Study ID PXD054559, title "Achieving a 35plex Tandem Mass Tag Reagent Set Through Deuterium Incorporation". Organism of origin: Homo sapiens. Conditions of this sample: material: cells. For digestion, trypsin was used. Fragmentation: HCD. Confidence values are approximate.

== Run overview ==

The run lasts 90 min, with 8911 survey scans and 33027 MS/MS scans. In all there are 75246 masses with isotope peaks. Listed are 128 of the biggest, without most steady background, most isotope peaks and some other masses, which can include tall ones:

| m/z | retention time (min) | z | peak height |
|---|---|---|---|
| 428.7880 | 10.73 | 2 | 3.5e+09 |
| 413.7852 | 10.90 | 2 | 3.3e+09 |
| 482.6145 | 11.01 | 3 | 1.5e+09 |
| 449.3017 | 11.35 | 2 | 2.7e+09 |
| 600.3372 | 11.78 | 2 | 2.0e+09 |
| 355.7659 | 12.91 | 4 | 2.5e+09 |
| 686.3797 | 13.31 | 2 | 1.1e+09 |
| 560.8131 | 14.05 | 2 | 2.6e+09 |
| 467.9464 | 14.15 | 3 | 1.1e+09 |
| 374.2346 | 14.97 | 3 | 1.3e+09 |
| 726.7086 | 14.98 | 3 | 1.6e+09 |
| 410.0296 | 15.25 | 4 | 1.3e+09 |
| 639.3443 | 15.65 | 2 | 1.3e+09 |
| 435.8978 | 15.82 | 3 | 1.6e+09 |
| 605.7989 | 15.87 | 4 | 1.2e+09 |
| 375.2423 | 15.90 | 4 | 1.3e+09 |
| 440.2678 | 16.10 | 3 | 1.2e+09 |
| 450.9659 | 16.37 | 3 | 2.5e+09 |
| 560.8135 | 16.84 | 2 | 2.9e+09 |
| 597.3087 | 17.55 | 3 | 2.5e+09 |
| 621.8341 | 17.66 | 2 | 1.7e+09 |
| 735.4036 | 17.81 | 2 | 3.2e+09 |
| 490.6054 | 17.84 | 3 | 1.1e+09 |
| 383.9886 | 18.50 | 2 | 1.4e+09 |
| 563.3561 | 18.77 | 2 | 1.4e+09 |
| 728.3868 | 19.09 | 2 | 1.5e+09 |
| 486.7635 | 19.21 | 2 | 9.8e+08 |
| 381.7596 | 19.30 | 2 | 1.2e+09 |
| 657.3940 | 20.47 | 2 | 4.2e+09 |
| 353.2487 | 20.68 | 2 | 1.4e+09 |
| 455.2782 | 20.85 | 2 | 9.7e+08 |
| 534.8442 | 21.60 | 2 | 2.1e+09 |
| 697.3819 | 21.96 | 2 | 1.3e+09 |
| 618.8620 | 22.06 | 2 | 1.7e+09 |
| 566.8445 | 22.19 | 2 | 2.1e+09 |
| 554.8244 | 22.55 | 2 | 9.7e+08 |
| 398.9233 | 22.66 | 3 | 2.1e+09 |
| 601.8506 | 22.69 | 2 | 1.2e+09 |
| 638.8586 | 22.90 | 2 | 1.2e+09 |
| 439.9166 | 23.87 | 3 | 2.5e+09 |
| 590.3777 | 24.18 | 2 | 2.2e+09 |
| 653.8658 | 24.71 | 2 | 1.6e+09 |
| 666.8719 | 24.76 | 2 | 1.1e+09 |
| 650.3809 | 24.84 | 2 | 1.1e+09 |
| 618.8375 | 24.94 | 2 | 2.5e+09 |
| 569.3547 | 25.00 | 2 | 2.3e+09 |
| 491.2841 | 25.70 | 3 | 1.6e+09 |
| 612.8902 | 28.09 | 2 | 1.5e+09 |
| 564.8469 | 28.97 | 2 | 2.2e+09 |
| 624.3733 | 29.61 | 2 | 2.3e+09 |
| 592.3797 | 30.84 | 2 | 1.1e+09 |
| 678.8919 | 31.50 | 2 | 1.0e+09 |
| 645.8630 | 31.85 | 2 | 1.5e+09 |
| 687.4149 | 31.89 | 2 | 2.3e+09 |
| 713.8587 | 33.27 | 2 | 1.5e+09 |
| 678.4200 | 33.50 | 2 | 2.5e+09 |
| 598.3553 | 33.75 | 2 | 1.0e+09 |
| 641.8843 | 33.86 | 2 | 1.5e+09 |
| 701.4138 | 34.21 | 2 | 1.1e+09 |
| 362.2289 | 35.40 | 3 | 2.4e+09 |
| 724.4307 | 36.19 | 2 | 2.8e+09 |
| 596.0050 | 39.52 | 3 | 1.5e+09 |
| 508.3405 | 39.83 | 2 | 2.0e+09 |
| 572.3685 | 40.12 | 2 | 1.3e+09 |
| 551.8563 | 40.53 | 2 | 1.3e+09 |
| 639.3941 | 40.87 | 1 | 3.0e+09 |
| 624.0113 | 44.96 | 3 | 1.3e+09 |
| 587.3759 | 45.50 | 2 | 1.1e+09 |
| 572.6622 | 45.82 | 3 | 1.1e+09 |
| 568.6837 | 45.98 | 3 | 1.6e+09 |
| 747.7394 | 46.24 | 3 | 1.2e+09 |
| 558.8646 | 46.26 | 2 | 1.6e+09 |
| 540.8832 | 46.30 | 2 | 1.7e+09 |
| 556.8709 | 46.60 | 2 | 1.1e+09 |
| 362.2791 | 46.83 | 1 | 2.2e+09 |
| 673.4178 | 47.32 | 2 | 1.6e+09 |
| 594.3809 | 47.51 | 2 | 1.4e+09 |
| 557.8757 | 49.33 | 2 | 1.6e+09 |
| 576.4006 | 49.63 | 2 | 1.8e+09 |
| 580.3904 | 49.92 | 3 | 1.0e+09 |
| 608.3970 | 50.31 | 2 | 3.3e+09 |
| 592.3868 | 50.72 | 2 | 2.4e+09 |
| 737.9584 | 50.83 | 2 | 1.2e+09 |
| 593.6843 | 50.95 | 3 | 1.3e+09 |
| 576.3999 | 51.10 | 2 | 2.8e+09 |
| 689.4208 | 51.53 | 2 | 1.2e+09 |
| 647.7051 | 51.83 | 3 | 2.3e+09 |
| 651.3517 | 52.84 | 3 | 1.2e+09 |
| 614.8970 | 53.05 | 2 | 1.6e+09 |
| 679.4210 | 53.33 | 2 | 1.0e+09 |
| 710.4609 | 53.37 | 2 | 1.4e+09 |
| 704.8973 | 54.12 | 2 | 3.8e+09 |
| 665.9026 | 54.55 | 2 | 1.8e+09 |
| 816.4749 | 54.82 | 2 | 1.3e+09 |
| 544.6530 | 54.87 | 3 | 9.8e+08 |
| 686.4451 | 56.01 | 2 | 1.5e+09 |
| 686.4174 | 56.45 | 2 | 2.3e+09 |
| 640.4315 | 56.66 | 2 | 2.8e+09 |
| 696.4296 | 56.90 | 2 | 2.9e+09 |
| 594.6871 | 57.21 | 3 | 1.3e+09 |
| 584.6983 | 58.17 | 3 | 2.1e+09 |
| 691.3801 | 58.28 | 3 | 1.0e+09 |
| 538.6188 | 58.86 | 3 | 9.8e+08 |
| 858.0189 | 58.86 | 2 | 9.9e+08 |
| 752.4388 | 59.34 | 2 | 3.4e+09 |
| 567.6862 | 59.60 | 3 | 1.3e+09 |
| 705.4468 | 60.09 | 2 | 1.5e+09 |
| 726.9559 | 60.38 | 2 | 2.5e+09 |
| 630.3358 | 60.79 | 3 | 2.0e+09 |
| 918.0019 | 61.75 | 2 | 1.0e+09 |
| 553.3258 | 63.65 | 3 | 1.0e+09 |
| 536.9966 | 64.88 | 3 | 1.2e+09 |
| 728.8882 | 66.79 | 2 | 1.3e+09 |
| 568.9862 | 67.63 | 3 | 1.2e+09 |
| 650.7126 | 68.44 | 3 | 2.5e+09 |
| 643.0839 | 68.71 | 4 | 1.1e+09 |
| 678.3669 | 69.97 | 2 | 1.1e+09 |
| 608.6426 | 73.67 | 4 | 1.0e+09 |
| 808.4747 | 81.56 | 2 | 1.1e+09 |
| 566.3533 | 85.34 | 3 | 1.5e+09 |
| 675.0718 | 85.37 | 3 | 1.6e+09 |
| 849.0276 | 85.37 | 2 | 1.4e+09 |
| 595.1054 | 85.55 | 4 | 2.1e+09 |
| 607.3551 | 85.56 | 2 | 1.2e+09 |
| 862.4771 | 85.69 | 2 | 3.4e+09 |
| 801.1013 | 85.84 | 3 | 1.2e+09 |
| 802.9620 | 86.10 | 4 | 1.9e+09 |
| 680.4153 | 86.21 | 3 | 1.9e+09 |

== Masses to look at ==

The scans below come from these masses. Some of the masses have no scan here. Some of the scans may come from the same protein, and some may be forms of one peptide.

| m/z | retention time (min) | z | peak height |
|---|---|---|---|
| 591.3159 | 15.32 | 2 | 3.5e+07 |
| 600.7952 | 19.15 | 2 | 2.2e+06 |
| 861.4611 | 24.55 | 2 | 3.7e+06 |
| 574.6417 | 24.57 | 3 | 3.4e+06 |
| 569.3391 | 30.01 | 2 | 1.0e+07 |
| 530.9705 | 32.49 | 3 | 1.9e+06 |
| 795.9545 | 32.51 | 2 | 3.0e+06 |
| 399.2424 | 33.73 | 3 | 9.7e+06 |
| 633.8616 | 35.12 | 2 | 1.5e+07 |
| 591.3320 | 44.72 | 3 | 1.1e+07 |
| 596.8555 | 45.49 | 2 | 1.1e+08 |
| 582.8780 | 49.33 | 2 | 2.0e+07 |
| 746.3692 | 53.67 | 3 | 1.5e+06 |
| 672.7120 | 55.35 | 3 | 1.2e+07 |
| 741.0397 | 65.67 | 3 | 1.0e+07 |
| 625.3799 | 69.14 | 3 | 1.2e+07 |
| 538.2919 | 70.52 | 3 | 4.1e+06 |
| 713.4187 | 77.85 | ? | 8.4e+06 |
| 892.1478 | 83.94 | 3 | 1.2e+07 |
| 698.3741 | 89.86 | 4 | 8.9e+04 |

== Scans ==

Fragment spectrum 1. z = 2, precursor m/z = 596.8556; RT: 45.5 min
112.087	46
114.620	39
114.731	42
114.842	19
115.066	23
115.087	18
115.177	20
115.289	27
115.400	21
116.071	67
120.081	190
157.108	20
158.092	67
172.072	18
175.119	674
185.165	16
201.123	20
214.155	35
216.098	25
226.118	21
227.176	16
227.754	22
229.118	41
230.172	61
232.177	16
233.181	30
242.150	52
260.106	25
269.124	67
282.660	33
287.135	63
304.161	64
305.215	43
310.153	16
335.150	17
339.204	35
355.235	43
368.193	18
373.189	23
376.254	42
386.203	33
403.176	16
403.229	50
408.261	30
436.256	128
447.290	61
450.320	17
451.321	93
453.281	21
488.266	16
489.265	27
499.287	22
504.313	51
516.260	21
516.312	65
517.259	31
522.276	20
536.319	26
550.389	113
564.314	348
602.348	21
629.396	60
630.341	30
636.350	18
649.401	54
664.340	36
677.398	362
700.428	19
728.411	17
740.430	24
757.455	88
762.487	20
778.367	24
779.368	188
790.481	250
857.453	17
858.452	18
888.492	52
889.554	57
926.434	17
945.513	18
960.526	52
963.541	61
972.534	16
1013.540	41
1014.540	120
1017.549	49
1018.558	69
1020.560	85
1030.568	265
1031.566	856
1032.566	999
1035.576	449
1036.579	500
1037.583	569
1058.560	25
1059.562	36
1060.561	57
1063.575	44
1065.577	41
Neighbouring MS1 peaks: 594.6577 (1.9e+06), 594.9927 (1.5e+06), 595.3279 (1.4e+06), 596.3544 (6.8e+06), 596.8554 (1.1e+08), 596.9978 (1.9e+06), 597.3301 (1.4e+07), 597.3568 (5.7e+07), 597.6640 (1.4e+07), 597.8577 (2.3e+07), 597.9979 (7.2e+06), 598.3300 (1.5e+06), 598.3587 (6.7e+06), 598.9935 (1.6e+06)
Match: [TMTpro]-MQILVER 99%
Source protein: E3 ubiquitin-protein ligase UBR4 (UBR4, Q5T4S7)
Marked peaks: y1 (175.12), b3 (677.40), b2 (564.31), b4 (790.48), b1 (436.26), y6 (757.46), y1-NH3 (158.09), y4 (516.31), y2 (304.16), y2-NH3 (287.14), y5 (629.40), b5 (889.55), a3 (649.40), y3 (403.23), imm. R-NH3 (112.09), internal QIL (355.24), cleaved tag (305.22), y3-NH3 (386.20), a1 (408.26), a2 (536.32), y6-NH3 (740.43), y4-NH3 (499.29), y1-H2O (157.11), a4 (762.49)
Likely interfering peptide: [TMTpro]-AAGC[Carbamidomethyl]DFTNVVK[TMTpro] (3+), giving b2 (447.29), y1 (451.32), b3 (504.31), y2 (550.39), b4 (664.34), b5 (779.37), b6 (926.43)

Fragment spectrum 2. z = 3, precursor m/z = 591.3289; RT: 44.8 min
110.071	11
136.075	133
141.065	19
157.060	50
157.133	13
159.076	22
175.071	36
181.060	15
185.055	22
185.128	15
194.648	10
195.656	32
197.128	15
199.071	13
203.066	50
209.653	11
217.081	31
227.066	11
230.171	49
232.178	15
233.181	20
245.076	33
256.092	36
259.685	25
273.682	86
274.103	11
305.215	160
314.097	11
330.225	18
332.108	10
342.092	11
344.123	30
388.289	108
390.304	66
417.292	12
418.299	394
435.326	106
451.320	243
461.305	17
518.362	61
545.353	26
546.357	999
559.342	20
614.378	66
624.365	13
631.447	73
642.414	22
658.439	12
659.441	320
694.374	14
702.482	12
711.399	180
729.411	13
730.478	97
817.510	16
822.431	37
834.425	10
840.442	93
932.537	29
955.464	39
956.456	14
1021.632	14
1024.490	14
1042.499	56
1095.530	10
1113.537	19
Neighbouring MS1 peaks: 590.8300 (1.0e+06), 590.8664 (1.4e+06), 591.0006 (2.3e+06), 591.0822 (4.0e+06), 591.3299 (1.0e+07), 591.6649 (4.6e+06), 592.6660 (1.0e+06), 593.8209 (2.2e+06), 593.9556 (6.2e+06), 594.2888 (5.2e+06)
Match: [TMTpro]-LQIASDEN[Ammonia-loss]YK[TMTpro] 75%
Source protein: Spectrin alpha chain, non-erythrocytic 1 (SPTAN1, Q13813), if the peptide is right
Marked peaks: b2 (546.36), b1 (418.30), b3 (659.44), y1 (451.32), y3 (711.40), cleaved tag (305.22), imm. Y (136.08), b4 (730.48), y4 (840.44), a3 (631.45), y2 (614.38), a1 (390.30), a2 (518.36), y6 (1042.50), internal SD (203.07), y5 (955.46), y4-H2O (822.43), internal SD-CO (175.07), internal ASD-H2O (256.09), internal DE (245.08), internal DE-CO (217.08), b6 (932.54), internal SD-H2O (185.06), b3-NH3 (642.41), internal AS (159.08), internal AS-H2O (141.07), y7 (1113.54), b5 (817.51), internal IA (185.13), y6-H2O (1024.49), y3-NH3 (694.37), internal IA-CO (157.13), internal EN[Ammonia-loss]-CO (199.07), a4 (702.48), internal EN[Ammonia-loss] (227.07), internal ASD (274.10), internal SDE-H2O (314.10), internal DEN[Ammonia-loss] (342.09), internal SDE (332.11), y7-H2O (1095.53)

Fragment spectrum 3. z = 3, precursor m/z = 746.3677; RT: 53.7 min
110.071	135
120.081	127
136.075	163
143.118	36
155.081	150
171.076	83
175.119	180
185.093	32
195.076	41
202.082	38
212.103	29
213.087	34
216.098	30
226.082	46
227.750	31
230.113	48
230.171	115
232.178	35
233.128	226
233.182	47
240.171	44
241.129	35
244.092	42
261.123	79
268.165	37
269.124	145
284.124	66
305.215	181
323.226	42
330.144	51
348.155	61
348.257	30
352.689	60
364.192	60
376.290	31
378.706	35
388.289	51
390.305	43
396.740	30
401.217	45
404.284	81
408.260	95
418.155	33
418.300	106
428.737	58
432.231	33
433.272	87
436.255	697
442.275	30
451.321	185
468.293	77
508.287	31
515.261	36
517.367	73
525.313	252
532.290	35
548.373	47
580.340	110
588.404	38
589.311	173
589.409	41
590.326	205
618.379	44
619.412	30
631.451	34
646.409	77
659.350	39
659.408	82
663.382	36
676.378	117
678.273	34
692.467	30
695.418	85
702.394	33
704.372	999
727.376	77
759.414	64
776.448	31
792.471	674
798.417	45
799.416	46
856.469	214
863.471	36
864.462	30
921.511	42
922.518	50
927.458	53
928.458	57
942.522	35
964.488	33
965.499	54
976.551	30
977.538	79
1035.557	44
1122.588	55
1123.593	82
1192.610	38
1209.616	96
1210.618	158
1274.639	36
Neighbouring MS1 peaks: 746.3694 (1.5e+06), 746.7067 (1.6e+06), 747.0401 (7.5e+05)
Match: [TMTpro]-MPGNPYSSNEPGIGPLM[Oxidation]R 90%
Source protein: E3 ubiquitin-protein ligase UBR4 (UBR4, Q5T4S7)
Marked peaks: b4 (704.37), b1 (436.26), y8-CH4SO (792.47), y5-CH4SO (525.31), y8 (856.47), b3 (590.33), cleaved tag (305.22), y1 (175.12), y5 (589.31), imm. Y (136.08), internal PGN (269.12), a4 (676.38), y12-CH4SO (1209.62), a1 (408.26), y7-CH4SO (695.42), y4-CH4SO (468.29), internal EPG (284.12), y7 (759.41), internal PYS (348.16), y8++ (428.74), y11-CH4SO (1122.59), internal PYS-H2O (330.14), y10-CH4SO (1035.56), y9-CH4SO (921.51), internal PGI (268.17), y4-NH3 (515.26), y4 (532.29), internal PYSSNE (678.27), y6 (702.39), internal SSNE (418.16), b6 (964.49), y8-CH4SO++ (396.74)

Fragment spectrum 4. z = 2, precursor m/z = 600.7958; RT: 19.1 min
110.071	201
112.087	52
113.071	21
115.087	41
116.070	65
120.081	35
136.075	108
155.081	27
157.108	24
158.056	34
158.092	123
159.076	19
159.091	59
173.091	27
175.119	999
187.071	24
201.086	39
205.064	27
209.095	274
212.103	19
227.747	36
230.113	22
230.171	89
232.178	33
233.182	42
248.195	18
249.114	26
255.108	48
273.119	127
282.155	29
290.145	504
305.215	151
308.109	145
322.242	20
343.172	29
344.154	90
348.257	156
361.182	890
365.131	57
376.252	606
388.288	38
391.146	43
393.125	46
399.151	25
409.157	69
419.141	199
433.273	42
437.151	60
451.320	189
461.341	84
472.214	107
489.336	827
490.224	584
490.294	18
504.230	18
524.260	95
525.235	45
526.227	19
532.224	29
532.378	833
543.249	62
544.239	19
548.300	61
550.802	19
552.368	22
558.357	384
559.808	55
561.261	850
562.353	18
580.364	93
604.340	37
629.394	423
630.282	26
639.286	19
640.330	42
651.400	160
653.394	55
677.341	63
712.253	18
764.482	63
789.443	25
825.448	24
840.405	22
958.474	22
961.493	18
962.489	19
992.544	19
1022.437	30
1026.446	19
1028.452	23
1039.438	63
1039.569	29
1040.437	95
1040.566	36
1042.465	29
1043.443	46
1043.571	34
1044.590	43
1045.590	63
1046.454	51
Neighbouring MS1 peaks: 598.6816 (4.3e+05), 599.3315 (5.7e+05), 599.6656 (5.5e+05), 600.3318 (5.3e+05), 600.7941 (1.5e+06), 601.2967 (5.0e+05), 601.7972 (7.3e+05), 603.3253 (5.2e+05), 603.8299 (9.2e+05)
Match: [TMTpro]-ALC[Trioxidation]AEADR 90%
Source protein: Spectrin alpha chain, non-erythrocytic 1 (SPTAN1, Q13813)
Marked peaks: y1 (175.12), y3 (361.18), y5 (561.26), b2 (489.34), b1 (376.25), y4 (490.22), y2 (290.15), a1 (348.26), cleaved tag (305.22), y2-NH3 (273.12), y1-NH3 (158.09), y4-H2O (472.21), y3-NH3 (344.15), a2 (461.34), y5-H2O (543.25), imm. R-NH3 (112.09), b3 (640.33), internal AE (201.09), y3-H2O (343.17), internal AE-CO (173.09), internal AD (187.07), y1-H2O (157.11), b5 (840.41), internal AD-CO (159.08), y5-NH3 (544.24), y6 (712.25)

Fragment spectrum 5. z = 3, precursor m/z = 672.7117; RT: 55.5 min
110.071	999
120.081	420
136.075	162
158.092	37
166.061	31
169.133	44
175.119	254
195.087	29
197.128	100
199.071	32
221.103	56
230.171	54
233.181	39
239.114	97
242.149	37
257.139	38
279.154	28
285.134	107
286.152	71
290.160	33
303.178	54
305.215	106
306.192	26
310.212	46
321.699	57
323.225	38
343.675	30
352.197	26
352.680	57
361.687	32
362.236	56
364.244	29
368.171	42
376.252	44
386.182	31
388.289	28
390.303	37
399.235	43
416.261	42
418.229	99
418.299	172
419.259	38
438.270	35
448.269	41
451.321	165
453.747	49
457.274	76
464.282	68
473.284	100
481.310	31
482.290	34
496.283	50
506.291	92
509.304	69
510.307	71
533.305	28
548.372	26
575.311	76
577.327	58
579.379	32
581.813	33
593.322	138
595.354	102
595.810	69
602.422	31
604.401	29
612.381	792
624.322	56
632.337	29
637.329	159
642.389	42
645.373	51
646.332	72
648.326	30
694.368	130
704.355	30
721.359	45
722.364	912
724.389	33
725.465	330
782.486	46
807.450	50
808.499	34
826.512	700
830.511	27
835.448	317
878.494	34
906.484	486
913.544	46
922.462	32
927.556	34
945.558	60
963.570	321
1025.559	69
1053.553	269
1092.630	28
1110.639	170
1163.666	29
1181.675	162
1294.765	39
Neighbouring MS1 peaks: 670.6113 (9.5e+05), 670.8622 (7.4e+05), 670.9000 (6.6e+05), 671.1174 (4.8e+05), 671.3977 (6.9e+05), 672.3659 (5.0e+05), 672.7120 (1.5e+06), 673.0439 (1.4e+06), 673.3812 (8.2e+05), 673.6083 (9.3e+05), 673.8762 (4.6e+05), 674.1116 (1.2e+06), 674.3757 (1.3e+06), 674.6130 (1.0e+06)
Match: [TMTpro]-GGSSEIAFHTIPVIQR 99%
Source protein: All-trans-retinol 13,14-reductase (RETSAT, Q6NUM9)
Marked peaks: imm. H (110.07), b5 (722.36), y5 (612.38), y7 (826.51), b7 (906.48), imm. F (120.08), y6 (725.47), y8 (963.57), b6 (835.45), b8 (1053.55), y1 (175.12), y9 (1110.64), y10 (1181.68), b10-H2O++ (637.33), b4 (593.32), a5 (694.37), internal FH (285.13), cleaved tag (305.22), y5-NH3 (595.35), y8-H2O++ (473.28), internal PV (197.13), internal HT (239.11), b3 (506.29), b4-H2O (575.31), b10++ (646.33), y2-NH3 (286.15), a8 (1025.56), b9++ (595.81), y8-H2O (945.56), internal HT-H2O (221.10), b1 (362.24), y2 (303.18), a6 (807.45), internal IPV (310.21), internal PV-CO (169.13), y3-NH3 (399.24), y3 (416.26), internal FHT-H2O (368.17), y11 (1294.77), internal FH-CO (257.14), b2 (419.26), y1-NH3 (158.09), internal IQ (242.15), internal PVIQ (438.27), y7-H2O (808.50), y8++ (482.29), a7 (878.49), internal FHT (386.18), b5-H2O (704.36), y10-H2O (1163.67), y9-H2O (1092.63), internal HTI (352.20)

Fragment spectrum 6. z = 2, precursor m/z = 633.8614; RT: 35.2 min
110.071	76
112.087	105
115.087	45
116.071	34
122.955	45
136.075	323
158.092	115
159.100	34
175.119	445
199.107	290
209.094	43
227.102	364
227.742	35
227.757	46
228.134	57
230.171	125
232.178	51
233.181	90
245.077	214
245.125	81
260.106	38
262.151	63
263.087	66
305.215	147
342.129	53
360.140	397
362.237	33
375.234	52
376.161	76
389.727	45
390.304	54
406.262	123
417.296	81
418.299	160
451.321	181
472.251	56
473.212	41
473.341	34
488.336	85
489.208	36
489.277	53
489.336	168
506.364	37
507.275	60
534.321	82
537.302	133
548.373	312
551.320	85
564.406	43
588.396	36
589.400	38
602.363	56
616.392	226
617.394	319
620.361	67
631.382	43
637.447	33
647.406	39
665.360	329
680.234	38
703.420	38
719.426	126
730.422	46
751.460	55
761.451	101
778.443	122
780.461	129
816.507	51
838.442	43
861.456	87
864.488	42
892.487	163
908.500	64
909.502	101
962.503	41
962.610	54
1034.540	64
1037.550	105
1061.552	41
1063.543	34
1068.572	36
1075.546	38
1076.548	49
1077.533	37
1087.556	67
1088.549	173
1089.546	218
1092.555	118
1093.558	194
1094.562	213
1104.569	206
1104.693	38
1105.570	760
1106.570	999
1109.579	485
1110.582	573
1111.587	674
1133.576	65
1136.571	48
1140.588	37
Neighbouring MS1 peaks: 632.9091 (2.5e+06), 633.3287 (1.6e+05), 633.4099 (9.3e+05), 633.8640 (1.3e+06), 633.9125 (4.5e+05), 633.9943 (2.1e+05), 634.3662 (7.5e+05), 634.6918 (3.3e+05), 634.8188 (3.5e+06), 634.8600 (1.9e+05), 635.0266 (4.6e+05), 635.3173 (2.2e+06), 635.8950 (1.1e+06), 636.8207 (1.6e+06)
Match: [TMTpro]-TMQLNLSR 90%
Source protein: E3 ubiquitin-protein ligase UBR4 (UBR4, Q5T4S7)
Marked peaks: y1 (175.12), b3 (665.36), b5 (892.49), cleaved tag (305.22), b2 (537.30), b1 (406.26), b4 (778.44), y1-NH3 (158.09), imm. R-NH3 (112.09), y7 (861.46), y2-NH3 (245.13), y2 (262.15), y5 (602.36), y4-NH3 (472.25), y4 (489.28), y3 (375.23), y6 (730.42), a5 (864.49)

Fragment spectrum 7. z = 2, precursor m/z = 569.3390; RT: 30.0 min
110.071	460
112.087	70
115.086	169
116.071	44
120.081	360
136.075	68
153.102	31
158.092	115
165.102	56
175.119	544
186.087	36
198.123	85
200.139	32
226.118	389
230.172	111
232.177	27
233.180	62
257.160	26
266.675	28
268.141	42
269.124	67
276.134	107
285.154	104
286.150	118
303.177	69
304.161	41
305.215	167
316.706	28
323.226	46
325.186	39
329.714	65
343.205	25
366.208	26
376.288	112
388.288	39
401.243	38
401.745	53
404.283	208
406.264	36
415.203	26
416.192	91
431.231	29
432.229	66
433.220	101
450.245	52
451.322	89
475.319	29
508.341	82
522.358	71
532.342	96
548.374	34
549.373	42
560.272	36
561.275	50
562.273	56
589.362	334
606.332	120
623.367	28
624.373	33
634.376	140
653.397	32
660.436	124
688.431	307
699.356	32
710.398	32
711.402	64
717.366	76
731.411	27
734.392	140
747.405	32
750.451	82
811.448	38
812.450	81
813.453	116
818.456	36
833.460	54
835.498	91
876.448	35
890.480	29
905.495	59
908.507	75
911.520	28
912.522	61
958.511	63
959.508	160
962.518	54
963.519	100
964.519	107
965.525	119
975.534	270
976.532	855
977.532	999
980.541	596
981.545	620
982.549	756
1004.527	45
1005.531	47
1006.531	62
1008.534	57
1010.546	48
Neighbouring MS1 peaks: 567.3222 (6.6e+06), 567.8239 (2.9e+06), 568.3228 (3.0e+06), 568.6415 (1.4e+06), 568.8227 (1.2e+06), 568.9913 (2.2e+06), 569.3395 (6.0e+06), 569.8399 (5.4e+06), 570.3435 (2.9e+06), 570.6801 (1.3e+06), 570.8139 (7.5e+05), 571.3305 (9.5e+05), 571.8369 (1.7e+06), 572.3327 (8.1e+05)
Match: [TMTpro]-VQGVFQR 99%
Source protein: U3 small nucleolar RNA-associated protein 6 homolog (UTP6, Q9NYH9)
Marked peaks: y1 (175.12), imm. F (120.08), b3 (589.36), b4 (688.43), b1 (404.28), cleaved tag (305.22), y6 (734.39), a4 (660.44), y5 (606.33), y2-NH3 (286.15), y1-NH3 (158.09), a1 (376.29), internal QGV (285.15), y3-NH3 (433.22), b2 (532.34), b5 (835.50), y6-NH3 (717.37), imm. R-NH3 (112.09), y2 (303.18), y3 (450.25)

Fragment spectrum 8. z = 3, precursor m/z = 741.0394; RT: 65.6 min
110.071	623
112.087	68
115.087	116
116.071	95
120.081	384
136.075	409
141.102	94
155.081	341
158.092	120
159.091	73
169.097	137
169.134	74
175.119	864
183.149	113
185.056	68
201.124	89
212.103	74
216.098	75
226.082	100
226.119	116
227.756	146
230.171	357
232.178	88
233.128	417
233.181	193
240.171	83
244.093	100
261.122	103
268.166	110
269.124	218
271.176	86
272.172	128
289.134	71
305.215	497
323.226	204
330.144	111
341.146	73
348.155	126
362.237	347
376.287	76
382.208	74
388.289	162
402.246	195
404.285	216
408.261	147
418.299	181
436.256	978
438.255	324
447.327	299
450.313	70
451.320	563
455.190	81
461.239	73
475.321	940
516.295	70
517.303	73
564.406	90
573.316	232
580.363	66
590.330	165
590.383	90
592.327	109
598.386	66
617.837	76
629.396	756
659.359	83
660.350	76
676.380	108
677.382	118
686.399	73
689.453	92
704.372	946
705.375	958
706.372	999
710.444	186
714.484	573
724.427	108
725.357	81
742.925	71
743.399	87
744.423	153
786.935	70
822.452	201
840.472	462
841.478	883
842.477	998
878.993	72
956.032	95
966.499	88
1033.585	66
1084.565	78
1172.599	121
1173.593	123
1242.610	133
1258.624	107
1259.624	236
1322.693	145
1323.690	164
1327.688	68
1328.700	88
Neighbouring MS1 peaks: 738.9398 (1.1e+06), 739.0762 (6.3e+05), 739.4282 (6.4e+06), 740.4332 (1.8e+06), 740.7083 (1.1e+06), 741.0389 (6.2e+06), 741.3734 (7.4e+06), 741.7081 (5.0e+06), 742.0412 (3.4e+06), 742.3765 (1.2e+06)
Compared with scan 3, the neutral mass is about 15.98 Da lighter. Recurring here: that scan's b1, b3, b4 and y1. Moved by the same mass: scan 3's y4 to 516.30, y5 to 573.32, y6 to 686.40, y8 to 840.47.
Match: [TMTpro]-MPGNPYSSNEPGIGPLMR 90%
Source protein: E3 ubiquitin-protein ligase UBR4 (UBR4, Q5T4S7)
Marked peaks: b1 (436.26), b4 (704.37), y1 (175.12), cleaved tag (305.22), y8 (840.47), imm. Y (136.08), y5 (573.32), internal PGN (269.12), b3 (590.33), a1 (408.26), internal PYS (348.16), y1-NH3 (158.09), internal PYS-H2O (330.14), internal PGI (268.17), a4 (676.38), y6 (686.40), internal NEP (341.15), y2-NH3 (289.13), y4 (516.30), imm. R-NH3 (112.09)

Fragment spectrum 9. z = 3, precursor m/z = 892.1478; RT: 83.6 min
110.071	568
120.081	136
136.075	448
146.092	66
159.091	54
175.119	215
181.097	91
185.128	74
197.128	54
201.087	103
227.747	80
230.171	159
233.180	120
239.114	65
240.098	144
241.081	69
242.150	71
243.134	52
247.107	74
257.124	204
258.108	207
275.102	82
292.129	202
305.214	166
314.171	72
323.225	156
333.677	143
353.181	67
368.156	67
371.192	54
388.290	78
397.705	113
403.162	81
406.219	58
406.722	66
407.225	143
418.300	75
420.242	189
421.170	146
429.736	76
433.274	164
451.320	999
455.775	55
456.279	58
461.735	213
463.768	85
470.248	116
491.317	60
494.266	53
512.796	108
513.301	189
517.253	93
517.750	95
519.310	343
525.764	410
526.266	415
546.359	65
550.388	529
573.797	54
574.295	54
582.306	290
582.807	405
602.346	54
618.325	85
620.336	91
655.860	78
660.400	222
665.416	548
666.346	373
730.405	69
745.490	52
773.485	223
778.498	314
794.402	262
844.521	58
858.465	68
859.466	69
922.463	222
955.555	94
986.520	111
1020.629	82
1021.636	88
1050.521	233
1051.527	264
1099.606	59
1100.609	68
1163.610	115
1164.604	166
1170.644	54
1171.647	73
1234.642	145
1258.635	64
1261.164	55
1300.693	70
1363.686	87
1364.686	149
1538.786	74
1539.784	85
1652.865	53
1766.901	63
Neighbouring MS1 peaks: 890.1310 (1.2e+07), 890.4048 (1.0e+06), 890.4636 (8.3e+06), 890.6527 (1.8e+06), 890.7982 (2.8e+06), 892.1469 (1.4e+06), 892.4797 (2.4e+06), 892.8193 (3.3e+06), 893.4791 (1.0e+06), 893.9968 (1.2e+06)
Match: [TMTpro]-DVM[Oxidation]QQQLAEYQELLDVK[TMTpro] 99%
Source protein: Lamin-B2 (LMNB2, Q03252)
Marked peaks: y1 (451.32), y3 (665.42), y2 (550.39), imm. Y (136.08), b3 (666.35), b2 (519.31), y4 (778.50), b6 iso1 (1051.53), b4 (794.40), b6 (1050.52), b5 (922.46), b1 (420.24), cleaved tag (305.21), internal EYQ (421.17), b8 (1234.64), b7 (1163.61), b6-CH4SO (986.52), y6 iso1 (1021.64), b9 (1363.69), y6 (1020.63), internal EYQ-H2O (403.16), b8-CH4SO iso1 (1171.65), internal LAE (314.17), b4-CH4SO (730.41), b5-CH4SO iso1 (859.47), b5-CH4SO (858.47), b7-CH4SO iso1 (1100.61), internal QEL-H2O (353.18), a2 (491.32), b7-CH4SO (1099.61), internal QEL (371.19), b3-CH4SO (602.35), b8-CH4SO (1170.64)

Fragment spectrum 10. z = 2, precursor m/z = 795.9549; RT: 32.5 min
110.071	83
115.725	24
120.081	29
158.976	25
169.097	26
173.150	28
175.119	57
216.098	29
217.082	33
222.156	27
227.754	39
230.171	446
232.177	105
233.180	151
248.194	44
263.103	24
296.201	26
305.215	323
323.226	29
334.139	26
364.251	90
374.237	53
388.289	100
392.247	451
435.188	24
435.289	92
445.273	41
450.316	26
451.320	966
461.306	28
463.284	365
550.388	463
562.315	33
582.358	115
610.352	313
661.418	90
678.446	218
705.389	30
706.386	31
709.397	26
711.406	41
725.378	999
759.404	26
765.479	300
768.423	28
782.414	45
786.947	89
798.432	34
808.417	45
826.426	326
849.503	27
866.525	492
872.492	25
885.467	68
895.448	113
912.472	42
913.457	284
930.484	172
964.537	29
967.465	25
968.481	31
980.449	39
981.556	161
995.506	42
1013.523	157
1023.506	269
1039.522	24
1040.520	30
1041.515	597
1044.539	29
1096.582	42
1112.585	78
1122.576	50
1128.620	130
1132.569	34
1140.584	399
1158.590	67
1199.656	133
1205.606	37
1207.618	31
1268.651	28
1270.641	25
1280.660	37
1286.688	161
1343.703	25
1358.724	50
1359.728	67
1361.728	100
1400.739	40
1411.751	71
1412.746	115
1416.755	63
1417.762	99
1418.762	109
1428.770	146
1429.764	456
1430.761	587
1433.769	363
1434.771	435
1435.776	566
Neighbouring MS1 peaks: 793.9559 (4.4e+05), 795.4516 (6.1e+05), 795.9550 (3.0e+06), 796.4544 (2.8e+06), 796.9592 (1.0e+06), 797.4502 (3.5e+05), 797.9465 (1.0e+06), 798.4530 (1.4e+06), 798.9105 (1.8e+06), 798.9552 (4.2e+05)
Match: [TMTpro]-SAFDTSQVK[TMTpro] 99%
Source protein: Spectrin alpha chain, non-erythrocytic 1 (SPTAN1, Q13813)
Marked peaks: b4 (725.38), y1 (451.32), b7 (1041.52), y5 (866.53), y2 (550.39), b1 (392.25), b8 (1140.58), b2 (463.28), b5 (826.43), cleaved tag (305.22), b3 (610.35), y4 (765.48), b6 (913.46), b7-H2O (1023.51), y3 (678.45), y6 (981.56), a7 (1013.52), y8 (1199.66), y7 (1128.62), a3 (582.36), b6-H2O (895.45), a2 (435.29), y3-NH3 (661.42), a1 (364.25), p-H2O++ (786.95), a8 (1112.59), a6 (885.47), y4-H2O++ (374.24), b8-H2O (1122.58), b5-H2O (808.42), b2-H2O (445.27), a5 (798.43), internal DT (217.08), internal SQ (216.10), imm. F (120.08), y5-NH3 (849.50), internal AFD (334.14), internal AFDT (435.19), internal FD (263.10)

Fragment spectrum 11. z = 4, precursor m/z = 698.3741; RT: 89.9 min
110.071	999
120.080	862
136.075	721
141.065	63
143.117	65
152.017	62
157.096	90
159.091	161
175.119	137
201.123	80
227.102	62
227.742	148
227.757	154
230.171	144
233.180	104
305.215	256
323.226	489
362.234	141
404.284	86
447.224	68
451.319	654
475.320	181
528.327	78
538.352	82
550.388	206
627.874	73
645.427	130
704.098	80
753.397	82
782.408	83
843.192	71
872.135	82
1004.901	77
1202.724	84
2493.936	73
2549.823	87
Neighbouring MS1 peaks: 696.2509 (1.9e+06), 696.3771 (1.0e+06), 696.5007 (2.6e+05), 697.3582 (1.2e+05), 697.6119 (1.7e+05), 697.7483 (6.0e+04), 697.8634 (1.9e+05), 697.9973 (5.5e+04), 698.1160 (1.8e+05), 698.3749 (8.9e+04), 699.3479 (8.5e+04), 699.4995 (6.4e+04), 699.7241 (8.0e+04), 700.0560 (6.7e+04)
Match: no peptide assigned

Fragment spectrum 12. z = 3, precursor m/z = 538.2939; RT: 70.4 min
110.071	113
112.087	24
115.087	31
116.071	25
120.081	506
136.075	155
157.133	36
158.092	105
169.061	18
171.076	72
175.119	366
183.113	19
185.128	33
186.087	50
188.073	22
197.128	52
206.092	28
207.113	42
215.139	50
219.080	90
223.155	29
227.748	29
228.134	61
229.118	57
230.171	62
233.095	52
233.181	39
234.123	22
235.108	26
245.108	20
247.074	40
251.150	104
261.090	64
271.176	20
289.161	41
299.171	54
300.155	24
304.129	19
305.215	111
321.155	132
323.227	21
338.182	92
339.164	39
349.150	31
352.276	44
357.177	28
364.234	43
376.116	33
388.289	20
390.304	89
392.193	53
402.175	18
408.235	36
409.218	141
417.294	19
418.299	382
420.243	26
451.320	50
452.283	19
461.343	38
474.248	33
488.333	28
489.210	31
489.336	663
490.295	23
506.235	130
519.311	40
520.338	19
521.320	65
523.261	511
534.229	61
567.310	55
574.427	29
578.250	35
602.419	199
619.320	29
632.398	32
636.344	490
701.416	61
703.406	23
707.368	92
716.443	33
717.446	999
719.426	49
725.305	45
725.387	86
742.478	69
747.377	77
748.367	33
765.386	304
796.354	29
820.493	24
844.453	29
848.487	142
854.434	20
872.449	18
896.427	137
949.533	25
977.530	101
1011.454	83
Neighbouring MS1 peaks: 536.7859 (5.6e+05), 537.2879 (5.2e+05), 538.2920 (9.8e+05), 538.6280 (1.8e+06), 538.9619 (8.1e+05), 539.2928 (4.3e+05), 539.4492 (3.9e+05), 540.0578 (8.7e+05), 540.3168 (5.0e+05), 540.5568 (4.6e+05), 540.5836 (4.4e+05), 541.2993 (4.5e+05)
Match: [TMTpro]-LALDMEINAYR 99%
Source protein: Lamin-B2 (LMNB2, Q03252)
Marked peaks: b4 (717.45), b2 (489.34), y4 (523.26), y5 (636.34), b1 (418.30), y1 (175.12), y6 (765.39), b3 (602.42), imm. Y (136.08), b5 (848.49), y3 (409.22), y7 (896.43), y2-NH3 (321.16), y8++ (506.24), cleaved tag (305.22), y1-NH3 (158.09), b6 (977.53), y2 (338.18), internal DM-CO (219.08), a1 (390.30), y8 (1011.45), y6-H2O (747.38), internal ME (261.09), internal IN (228.13), internal LD (229.12), internal INA (299.17), y3-NH3 (392.19), internal ME-CO (233.10), internal NA (186.09), internal AY-CO (207.11), internal DM (247.07), internal EIN-H2O (339.16), a2 (461.34), internal AL-CO (157.13), y6-NH3 (748.37), internal AL (185.13), internal DME (376.12), internal NAY (349.15), y5-NH3 (619.32), a3 (574.43), internal EIN (357.18), internal AY (235.11), a6 (949.53), internal ALD (300.16), imm. R-NH3 (112.09), a5 (820.49)

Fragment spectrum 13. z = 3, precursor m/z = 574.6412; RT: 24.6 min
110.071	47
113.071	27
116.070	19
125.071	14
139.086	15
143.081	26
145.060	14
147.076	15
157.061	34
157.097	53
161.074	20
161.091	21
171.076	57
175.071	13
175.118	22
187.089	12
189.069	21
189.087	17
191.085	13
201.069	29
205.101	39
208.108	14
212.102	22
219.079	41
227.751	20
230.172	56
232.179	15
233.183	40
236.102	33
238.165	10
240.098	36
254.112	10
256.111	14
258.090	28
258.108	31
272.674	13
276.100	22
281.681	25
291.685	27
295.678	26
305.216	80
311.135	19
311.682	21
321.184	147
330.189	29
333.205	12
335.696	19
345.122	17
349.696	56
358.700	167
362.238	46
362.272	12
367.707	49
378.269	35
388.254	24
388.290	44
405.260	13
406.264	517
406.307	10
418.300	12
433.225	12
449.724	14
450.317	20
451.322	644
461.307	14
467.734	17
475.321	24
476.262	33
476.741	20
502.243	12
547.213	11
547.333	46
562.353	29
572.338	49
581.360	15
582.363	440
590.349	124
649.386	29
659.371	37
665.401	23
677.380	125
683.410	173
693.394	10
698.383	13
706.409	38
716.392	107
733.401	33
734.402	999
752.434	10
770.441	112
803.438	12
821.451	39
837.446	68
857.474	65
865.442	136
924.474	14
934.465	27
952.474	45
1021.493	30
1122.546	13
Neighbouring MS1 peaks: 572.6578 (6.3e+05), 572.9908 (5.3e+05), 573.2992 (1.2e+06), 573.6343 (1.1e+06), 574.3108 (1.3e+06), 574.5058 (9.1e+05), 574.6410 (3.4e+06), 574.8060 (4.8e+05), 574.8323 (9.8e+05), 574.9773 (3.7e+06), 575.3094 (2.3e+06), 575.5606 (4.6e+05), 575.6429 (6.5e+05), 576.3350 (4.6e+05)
Match: [TMTpro]-TPSSGMSSTMK[TMTpro] 99%
Source protein: E3 ubiquitin-protein ligase UBR4 (UBR4, Q5T4S7)
Marked peaks: b5 (734.40), y1 (451.32), b1 (406.26), y2 (582.36), y3 (683.41), b6 (865.44), b4 (677.38), b3 (590.35), y4 (770.44), b5-H2O (716.39), cleaved tag (305.22), a6 (837.45), y5 (857.47), internal ST-H2O (171.08), b3-H2O (572.34), b7 (952.47), internal MS (219.08), a5 (706.41), b4-H2O (659.37), a1 (378.27), internal SS-H2O (157.06), b8-H2O (1021.49), internal MS-H2O (201.07), a4 (649.39), a3 (562.35), internal SGM-H2O (258.09), b7-H2O (934.47), y2++ (291.69), a2 (475.32), y3-H2O (665.40), internal SGM (276.10), internal ST-CO (161.09), internal GM (189.07), internal GM-CO (161.07), internal ST (189.09), internal SS-CO (147.08), a7 (924.47), internal SG (145.06), b9-H2O (1122.55), internal MS-CO (191.09), internal SS (175.07), y3-H2O++ (333.21), y4-H2O (752.43)

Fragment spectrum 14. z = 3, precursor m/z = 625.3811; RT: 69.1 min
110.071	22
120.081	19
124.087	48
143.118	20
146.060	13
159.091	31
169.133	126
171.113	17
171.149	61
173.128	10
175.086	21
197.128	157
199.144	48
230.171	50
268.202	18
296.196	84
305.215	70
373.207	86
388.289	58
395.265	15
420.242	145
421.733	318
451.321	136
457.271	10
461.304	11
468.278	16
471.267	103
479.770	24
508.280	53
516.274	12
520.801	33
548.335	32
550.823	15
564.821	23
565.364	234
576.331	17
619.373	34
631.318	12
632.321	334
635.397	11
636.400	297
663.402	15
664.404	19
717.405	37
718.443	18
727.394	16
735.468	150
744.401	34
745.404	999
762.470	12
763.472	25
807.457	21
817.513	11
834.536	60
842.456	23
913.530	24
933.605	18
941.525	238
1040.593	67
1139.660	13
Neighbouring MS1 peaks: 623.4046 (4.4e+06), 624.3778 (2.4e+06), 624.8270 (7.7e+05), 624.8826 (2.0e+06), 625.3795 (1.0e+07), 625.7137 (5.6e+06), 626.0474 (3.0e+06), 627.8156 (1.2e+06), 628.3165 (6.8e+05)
Match: [TMTpro]-DPDLPVVVVANK[TMTpro] 99%
Source protein: ADP-ribosylation factor-like protein 10 (ARL10, Q8N8L6)
Marked peaks: b4 (745.40), b3 (632.32), y3 (636.40), b6 (941.53), y2 (565.36), internal PV (197.13), y4 (735.47), b1 (420.24), y1 (451.32), internal PV-CO (169.13), internal PVV (296.20), cleaved tag (305.22), b7 (1040.59), internal VV-CO (171.15), y5 (834.54), internal VV (199.14), a4 (717.41), p-H2O+++ (619.37), y2-NH3 (548.34), a6 (913.53), b5 (842.46), internal VA-CO (143.12), y4-NH3 (718.44), y6 (933.61), internal VA (171.11), b4-H2O (727.39), internal PVVV (395.27), b8 (1139.66), y5-NH3 (817.51)

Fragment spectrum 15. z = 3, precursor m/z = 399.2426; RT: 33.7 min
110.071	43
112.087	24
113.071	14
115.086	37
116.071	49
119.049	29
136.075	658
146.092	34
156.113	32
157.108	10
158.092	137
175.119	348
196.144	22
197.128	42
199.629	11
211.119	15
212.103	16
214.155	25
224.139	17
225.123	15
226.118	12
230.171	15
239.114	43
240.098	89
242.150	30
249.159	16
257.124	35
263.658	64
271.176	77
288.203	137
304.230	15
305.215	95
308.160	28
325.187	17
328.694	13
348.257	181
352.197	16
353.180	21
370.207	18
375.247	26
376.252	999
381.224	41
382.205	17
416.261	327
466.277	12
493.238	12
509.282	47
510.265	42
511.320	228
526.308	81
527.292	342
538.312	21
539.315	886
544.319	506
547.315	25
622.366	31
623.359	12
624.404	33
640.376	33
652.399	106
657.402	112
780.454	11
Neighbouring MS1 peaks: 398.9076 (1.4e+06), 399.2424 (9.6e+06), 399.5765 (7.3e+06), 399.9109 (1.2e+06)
Match: [TMTpro]-AYLQQLR 99%
Source protein: Actin-related protein 2/3 complex subunit 3 (ARPC3, O15145)
Marked peaks: b1 (376.25), b2 (539.32), imm. Y (136.08), y4 (544.32), y1 (175.12), y4-NH3 (527.29), y3 (416.26), a2 (511.32), a1 (348.26), y2 (288.20), y1-NH3 (158.09), y5 (657.40), b3 (652.40), cleaved tag (305.22), y4-H2O (526.31), y2-NH3 (271.18), internal QQ (257.12), a3 (624.40), y5-NH3 (640.38), internal LQ (242.15), internal LQ-CO (214.16), imm. R-NH3 (112.09), internal LQQ (370.21), b4 (780.45), y1-H2O (157.11)

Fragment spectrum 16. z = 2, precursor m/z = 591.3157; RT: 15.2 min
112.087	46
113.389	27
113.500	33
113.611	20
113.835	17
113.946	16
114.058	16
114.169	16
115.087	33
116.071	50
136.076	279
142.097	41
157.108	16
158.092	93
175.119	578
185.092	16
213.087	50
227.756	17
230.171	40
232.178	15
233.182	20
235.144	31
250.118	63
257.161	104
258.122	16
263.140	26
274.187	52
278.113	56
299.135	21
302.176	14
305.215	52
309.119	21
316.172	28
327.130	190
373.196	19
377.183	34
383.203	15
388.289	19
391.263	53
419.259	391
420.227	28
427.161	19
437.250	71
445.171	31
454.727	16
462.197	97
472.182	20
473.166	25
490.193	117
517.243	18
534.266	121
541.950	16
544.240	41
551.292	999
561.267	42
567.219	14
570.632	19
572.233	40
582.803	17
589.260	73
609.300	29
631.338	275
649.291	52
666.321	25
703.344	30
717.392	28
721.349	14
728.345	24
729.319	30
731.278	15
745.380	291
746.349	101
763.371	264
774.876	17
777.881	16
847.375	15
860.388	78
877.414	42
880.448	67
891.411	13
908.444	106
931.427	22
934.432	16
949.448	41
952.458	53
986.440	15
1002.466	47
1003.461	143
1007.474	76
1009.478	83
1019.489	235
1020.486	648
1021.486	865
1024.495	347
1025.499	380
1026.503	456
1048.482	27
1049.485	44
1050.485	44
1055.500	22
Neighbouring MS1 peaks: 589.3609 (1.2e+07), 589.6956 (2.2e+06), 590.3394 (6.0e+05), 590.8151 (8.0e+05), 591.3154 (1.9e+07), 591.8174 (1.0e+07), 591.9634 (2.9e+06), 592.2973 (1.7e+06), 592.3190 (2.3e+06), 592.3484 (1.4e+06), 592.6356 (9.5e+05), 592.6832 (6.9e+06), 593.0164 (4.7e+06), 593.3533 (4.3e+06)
Match: [TMTpro]-NPDNYVR 99%
Source protein: DDB1- and CUL4-associated factor 13 (DCAF13, Q9NV06)
Marked peaks: y4 (551.29), y1 (175.12), b1 (419.26), b4 (745.38), imm. Y (136.08), b3 (631.34), y6 (763.37), internal PDN (327.13), y4-NH3 (534.27), internal PDNY (490.19), b5 (908.44), y2-NH3 (257.16), y6-NH3 (746.35), y1-NH3 (158.09), internal PDNYV (589.26), y3 (437.25), a5 (880.45), internal NY-CO (250.12), internal NY (278.11), a1 (391.26), cleaved tag (305.22), y2 (274.19), y5-NH3 (649.29), internal PD (213.09), imm. R-NH3 (112.09), internal NYV (377.18), internal YV-CO (235.14), y3-NH3 (420.23), internal YV (263.14), y5 (666.32), p-NH3++ (582.80), y1-H2O (157.11), internal PD-CO (185.09), b5-NH3 (891.41)

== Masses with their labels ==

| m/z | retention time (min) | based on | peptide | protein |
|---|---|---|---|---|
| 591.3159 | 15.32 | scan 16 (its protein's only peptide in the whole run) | [TMTpro]-NPDNYVR | DCAF13 (rests on one peptide) |
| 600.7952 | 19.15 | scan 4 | [TMTpro]-ALC[Trioxidation]AEADR | SPTAN1 |
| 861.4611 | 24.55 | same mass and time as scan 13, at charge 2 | [TMTpro]-TPSSGMSSTMK[TMTpro] | UBR4 |
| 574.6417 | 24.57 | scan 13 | [TMTpro]-TPSSGMSSTMK[TMTpro] | UBR4 |
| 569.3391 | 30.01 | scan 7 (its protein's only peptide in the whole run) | [TMTpro]-VQGVFQR | UTP6 (rests on one peptide) |
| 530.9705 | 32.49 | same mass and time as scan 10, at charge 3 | [TMTpro]-SAFDTSQVK[TMTpro] | SPTAN1 |
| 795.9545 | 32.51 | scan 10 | [TMTpro]-SAFDTSQVK[TMTpro] | SPTAN1 |
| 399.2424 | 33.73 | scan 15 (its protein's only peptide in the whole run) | [TMTpro]-AYLQQLR | ARPC3 (rests on one peptide) |
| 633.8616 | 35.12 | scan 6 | [TMTpro]-TMQLNLSR | UBR4 |
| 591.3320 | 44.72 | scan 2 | [TMTpro]-LQIASDEN[Ammonia-loss]YK[TMTpro] (uncertain) | SPTAN1, if the peptide is right |
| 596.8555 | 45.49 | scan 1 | [TMTpro]-MQILVER | UBR4 |
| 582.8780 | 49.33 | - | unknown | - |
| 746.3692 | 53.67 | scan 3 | [TMTpro]-MPGNPYSSNEPGIGPLM[Oxidation]R | UBR4 |
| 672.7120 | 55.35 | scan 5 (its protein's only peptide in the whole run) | [TMTpro]-GGSSEIAFHTIPVIQR | RETSAT (rests on one peptide) |
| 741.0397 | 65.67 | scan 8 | [TMTpro]-MPGNPYSSNEPGIGPLMR | UBR4 |
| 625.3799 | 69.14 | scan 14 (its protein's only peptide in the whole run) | [TMTpro]-DPDLPVVVVANK[TMTpro] | ARL10 (rests on one peptide) |
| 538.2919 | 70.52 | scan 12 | [TMTpro]-LALDMEINAYR | LMNB2 |
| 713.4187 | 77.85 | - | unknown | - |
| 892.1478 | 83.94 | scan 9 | [TMTpro]-DVM[Oxidation]QQQLAEYQELLDVK[TMTpro] | LMNB2 |
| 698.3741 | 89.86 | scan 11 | unknown | - |

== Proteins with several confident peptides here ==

- Scans 1, 3, 6, 8 and 13: 4 peptides of E3 ubiquitin-protein ligase UBR4 (UBR4, Q5T4S7). These scans cover residues 1731-1741, 2374-2381, 4367-4384 and 4631-4637 of its 5183 residues.
- Scans 4 and 10: 2 peptides of Spectrin alpha chain, non-erythrocytic 1 (SPTAN1, Q13813). These scans cover residues 313-320 and 1728-1736 of its 2472 residues. Scan 2 may belong here too.
- Scans 9 and 12: 2 peptides of Lamin-B2 (LMNB2, Q03252). These scans cover residues 365-392 of its 620 residues.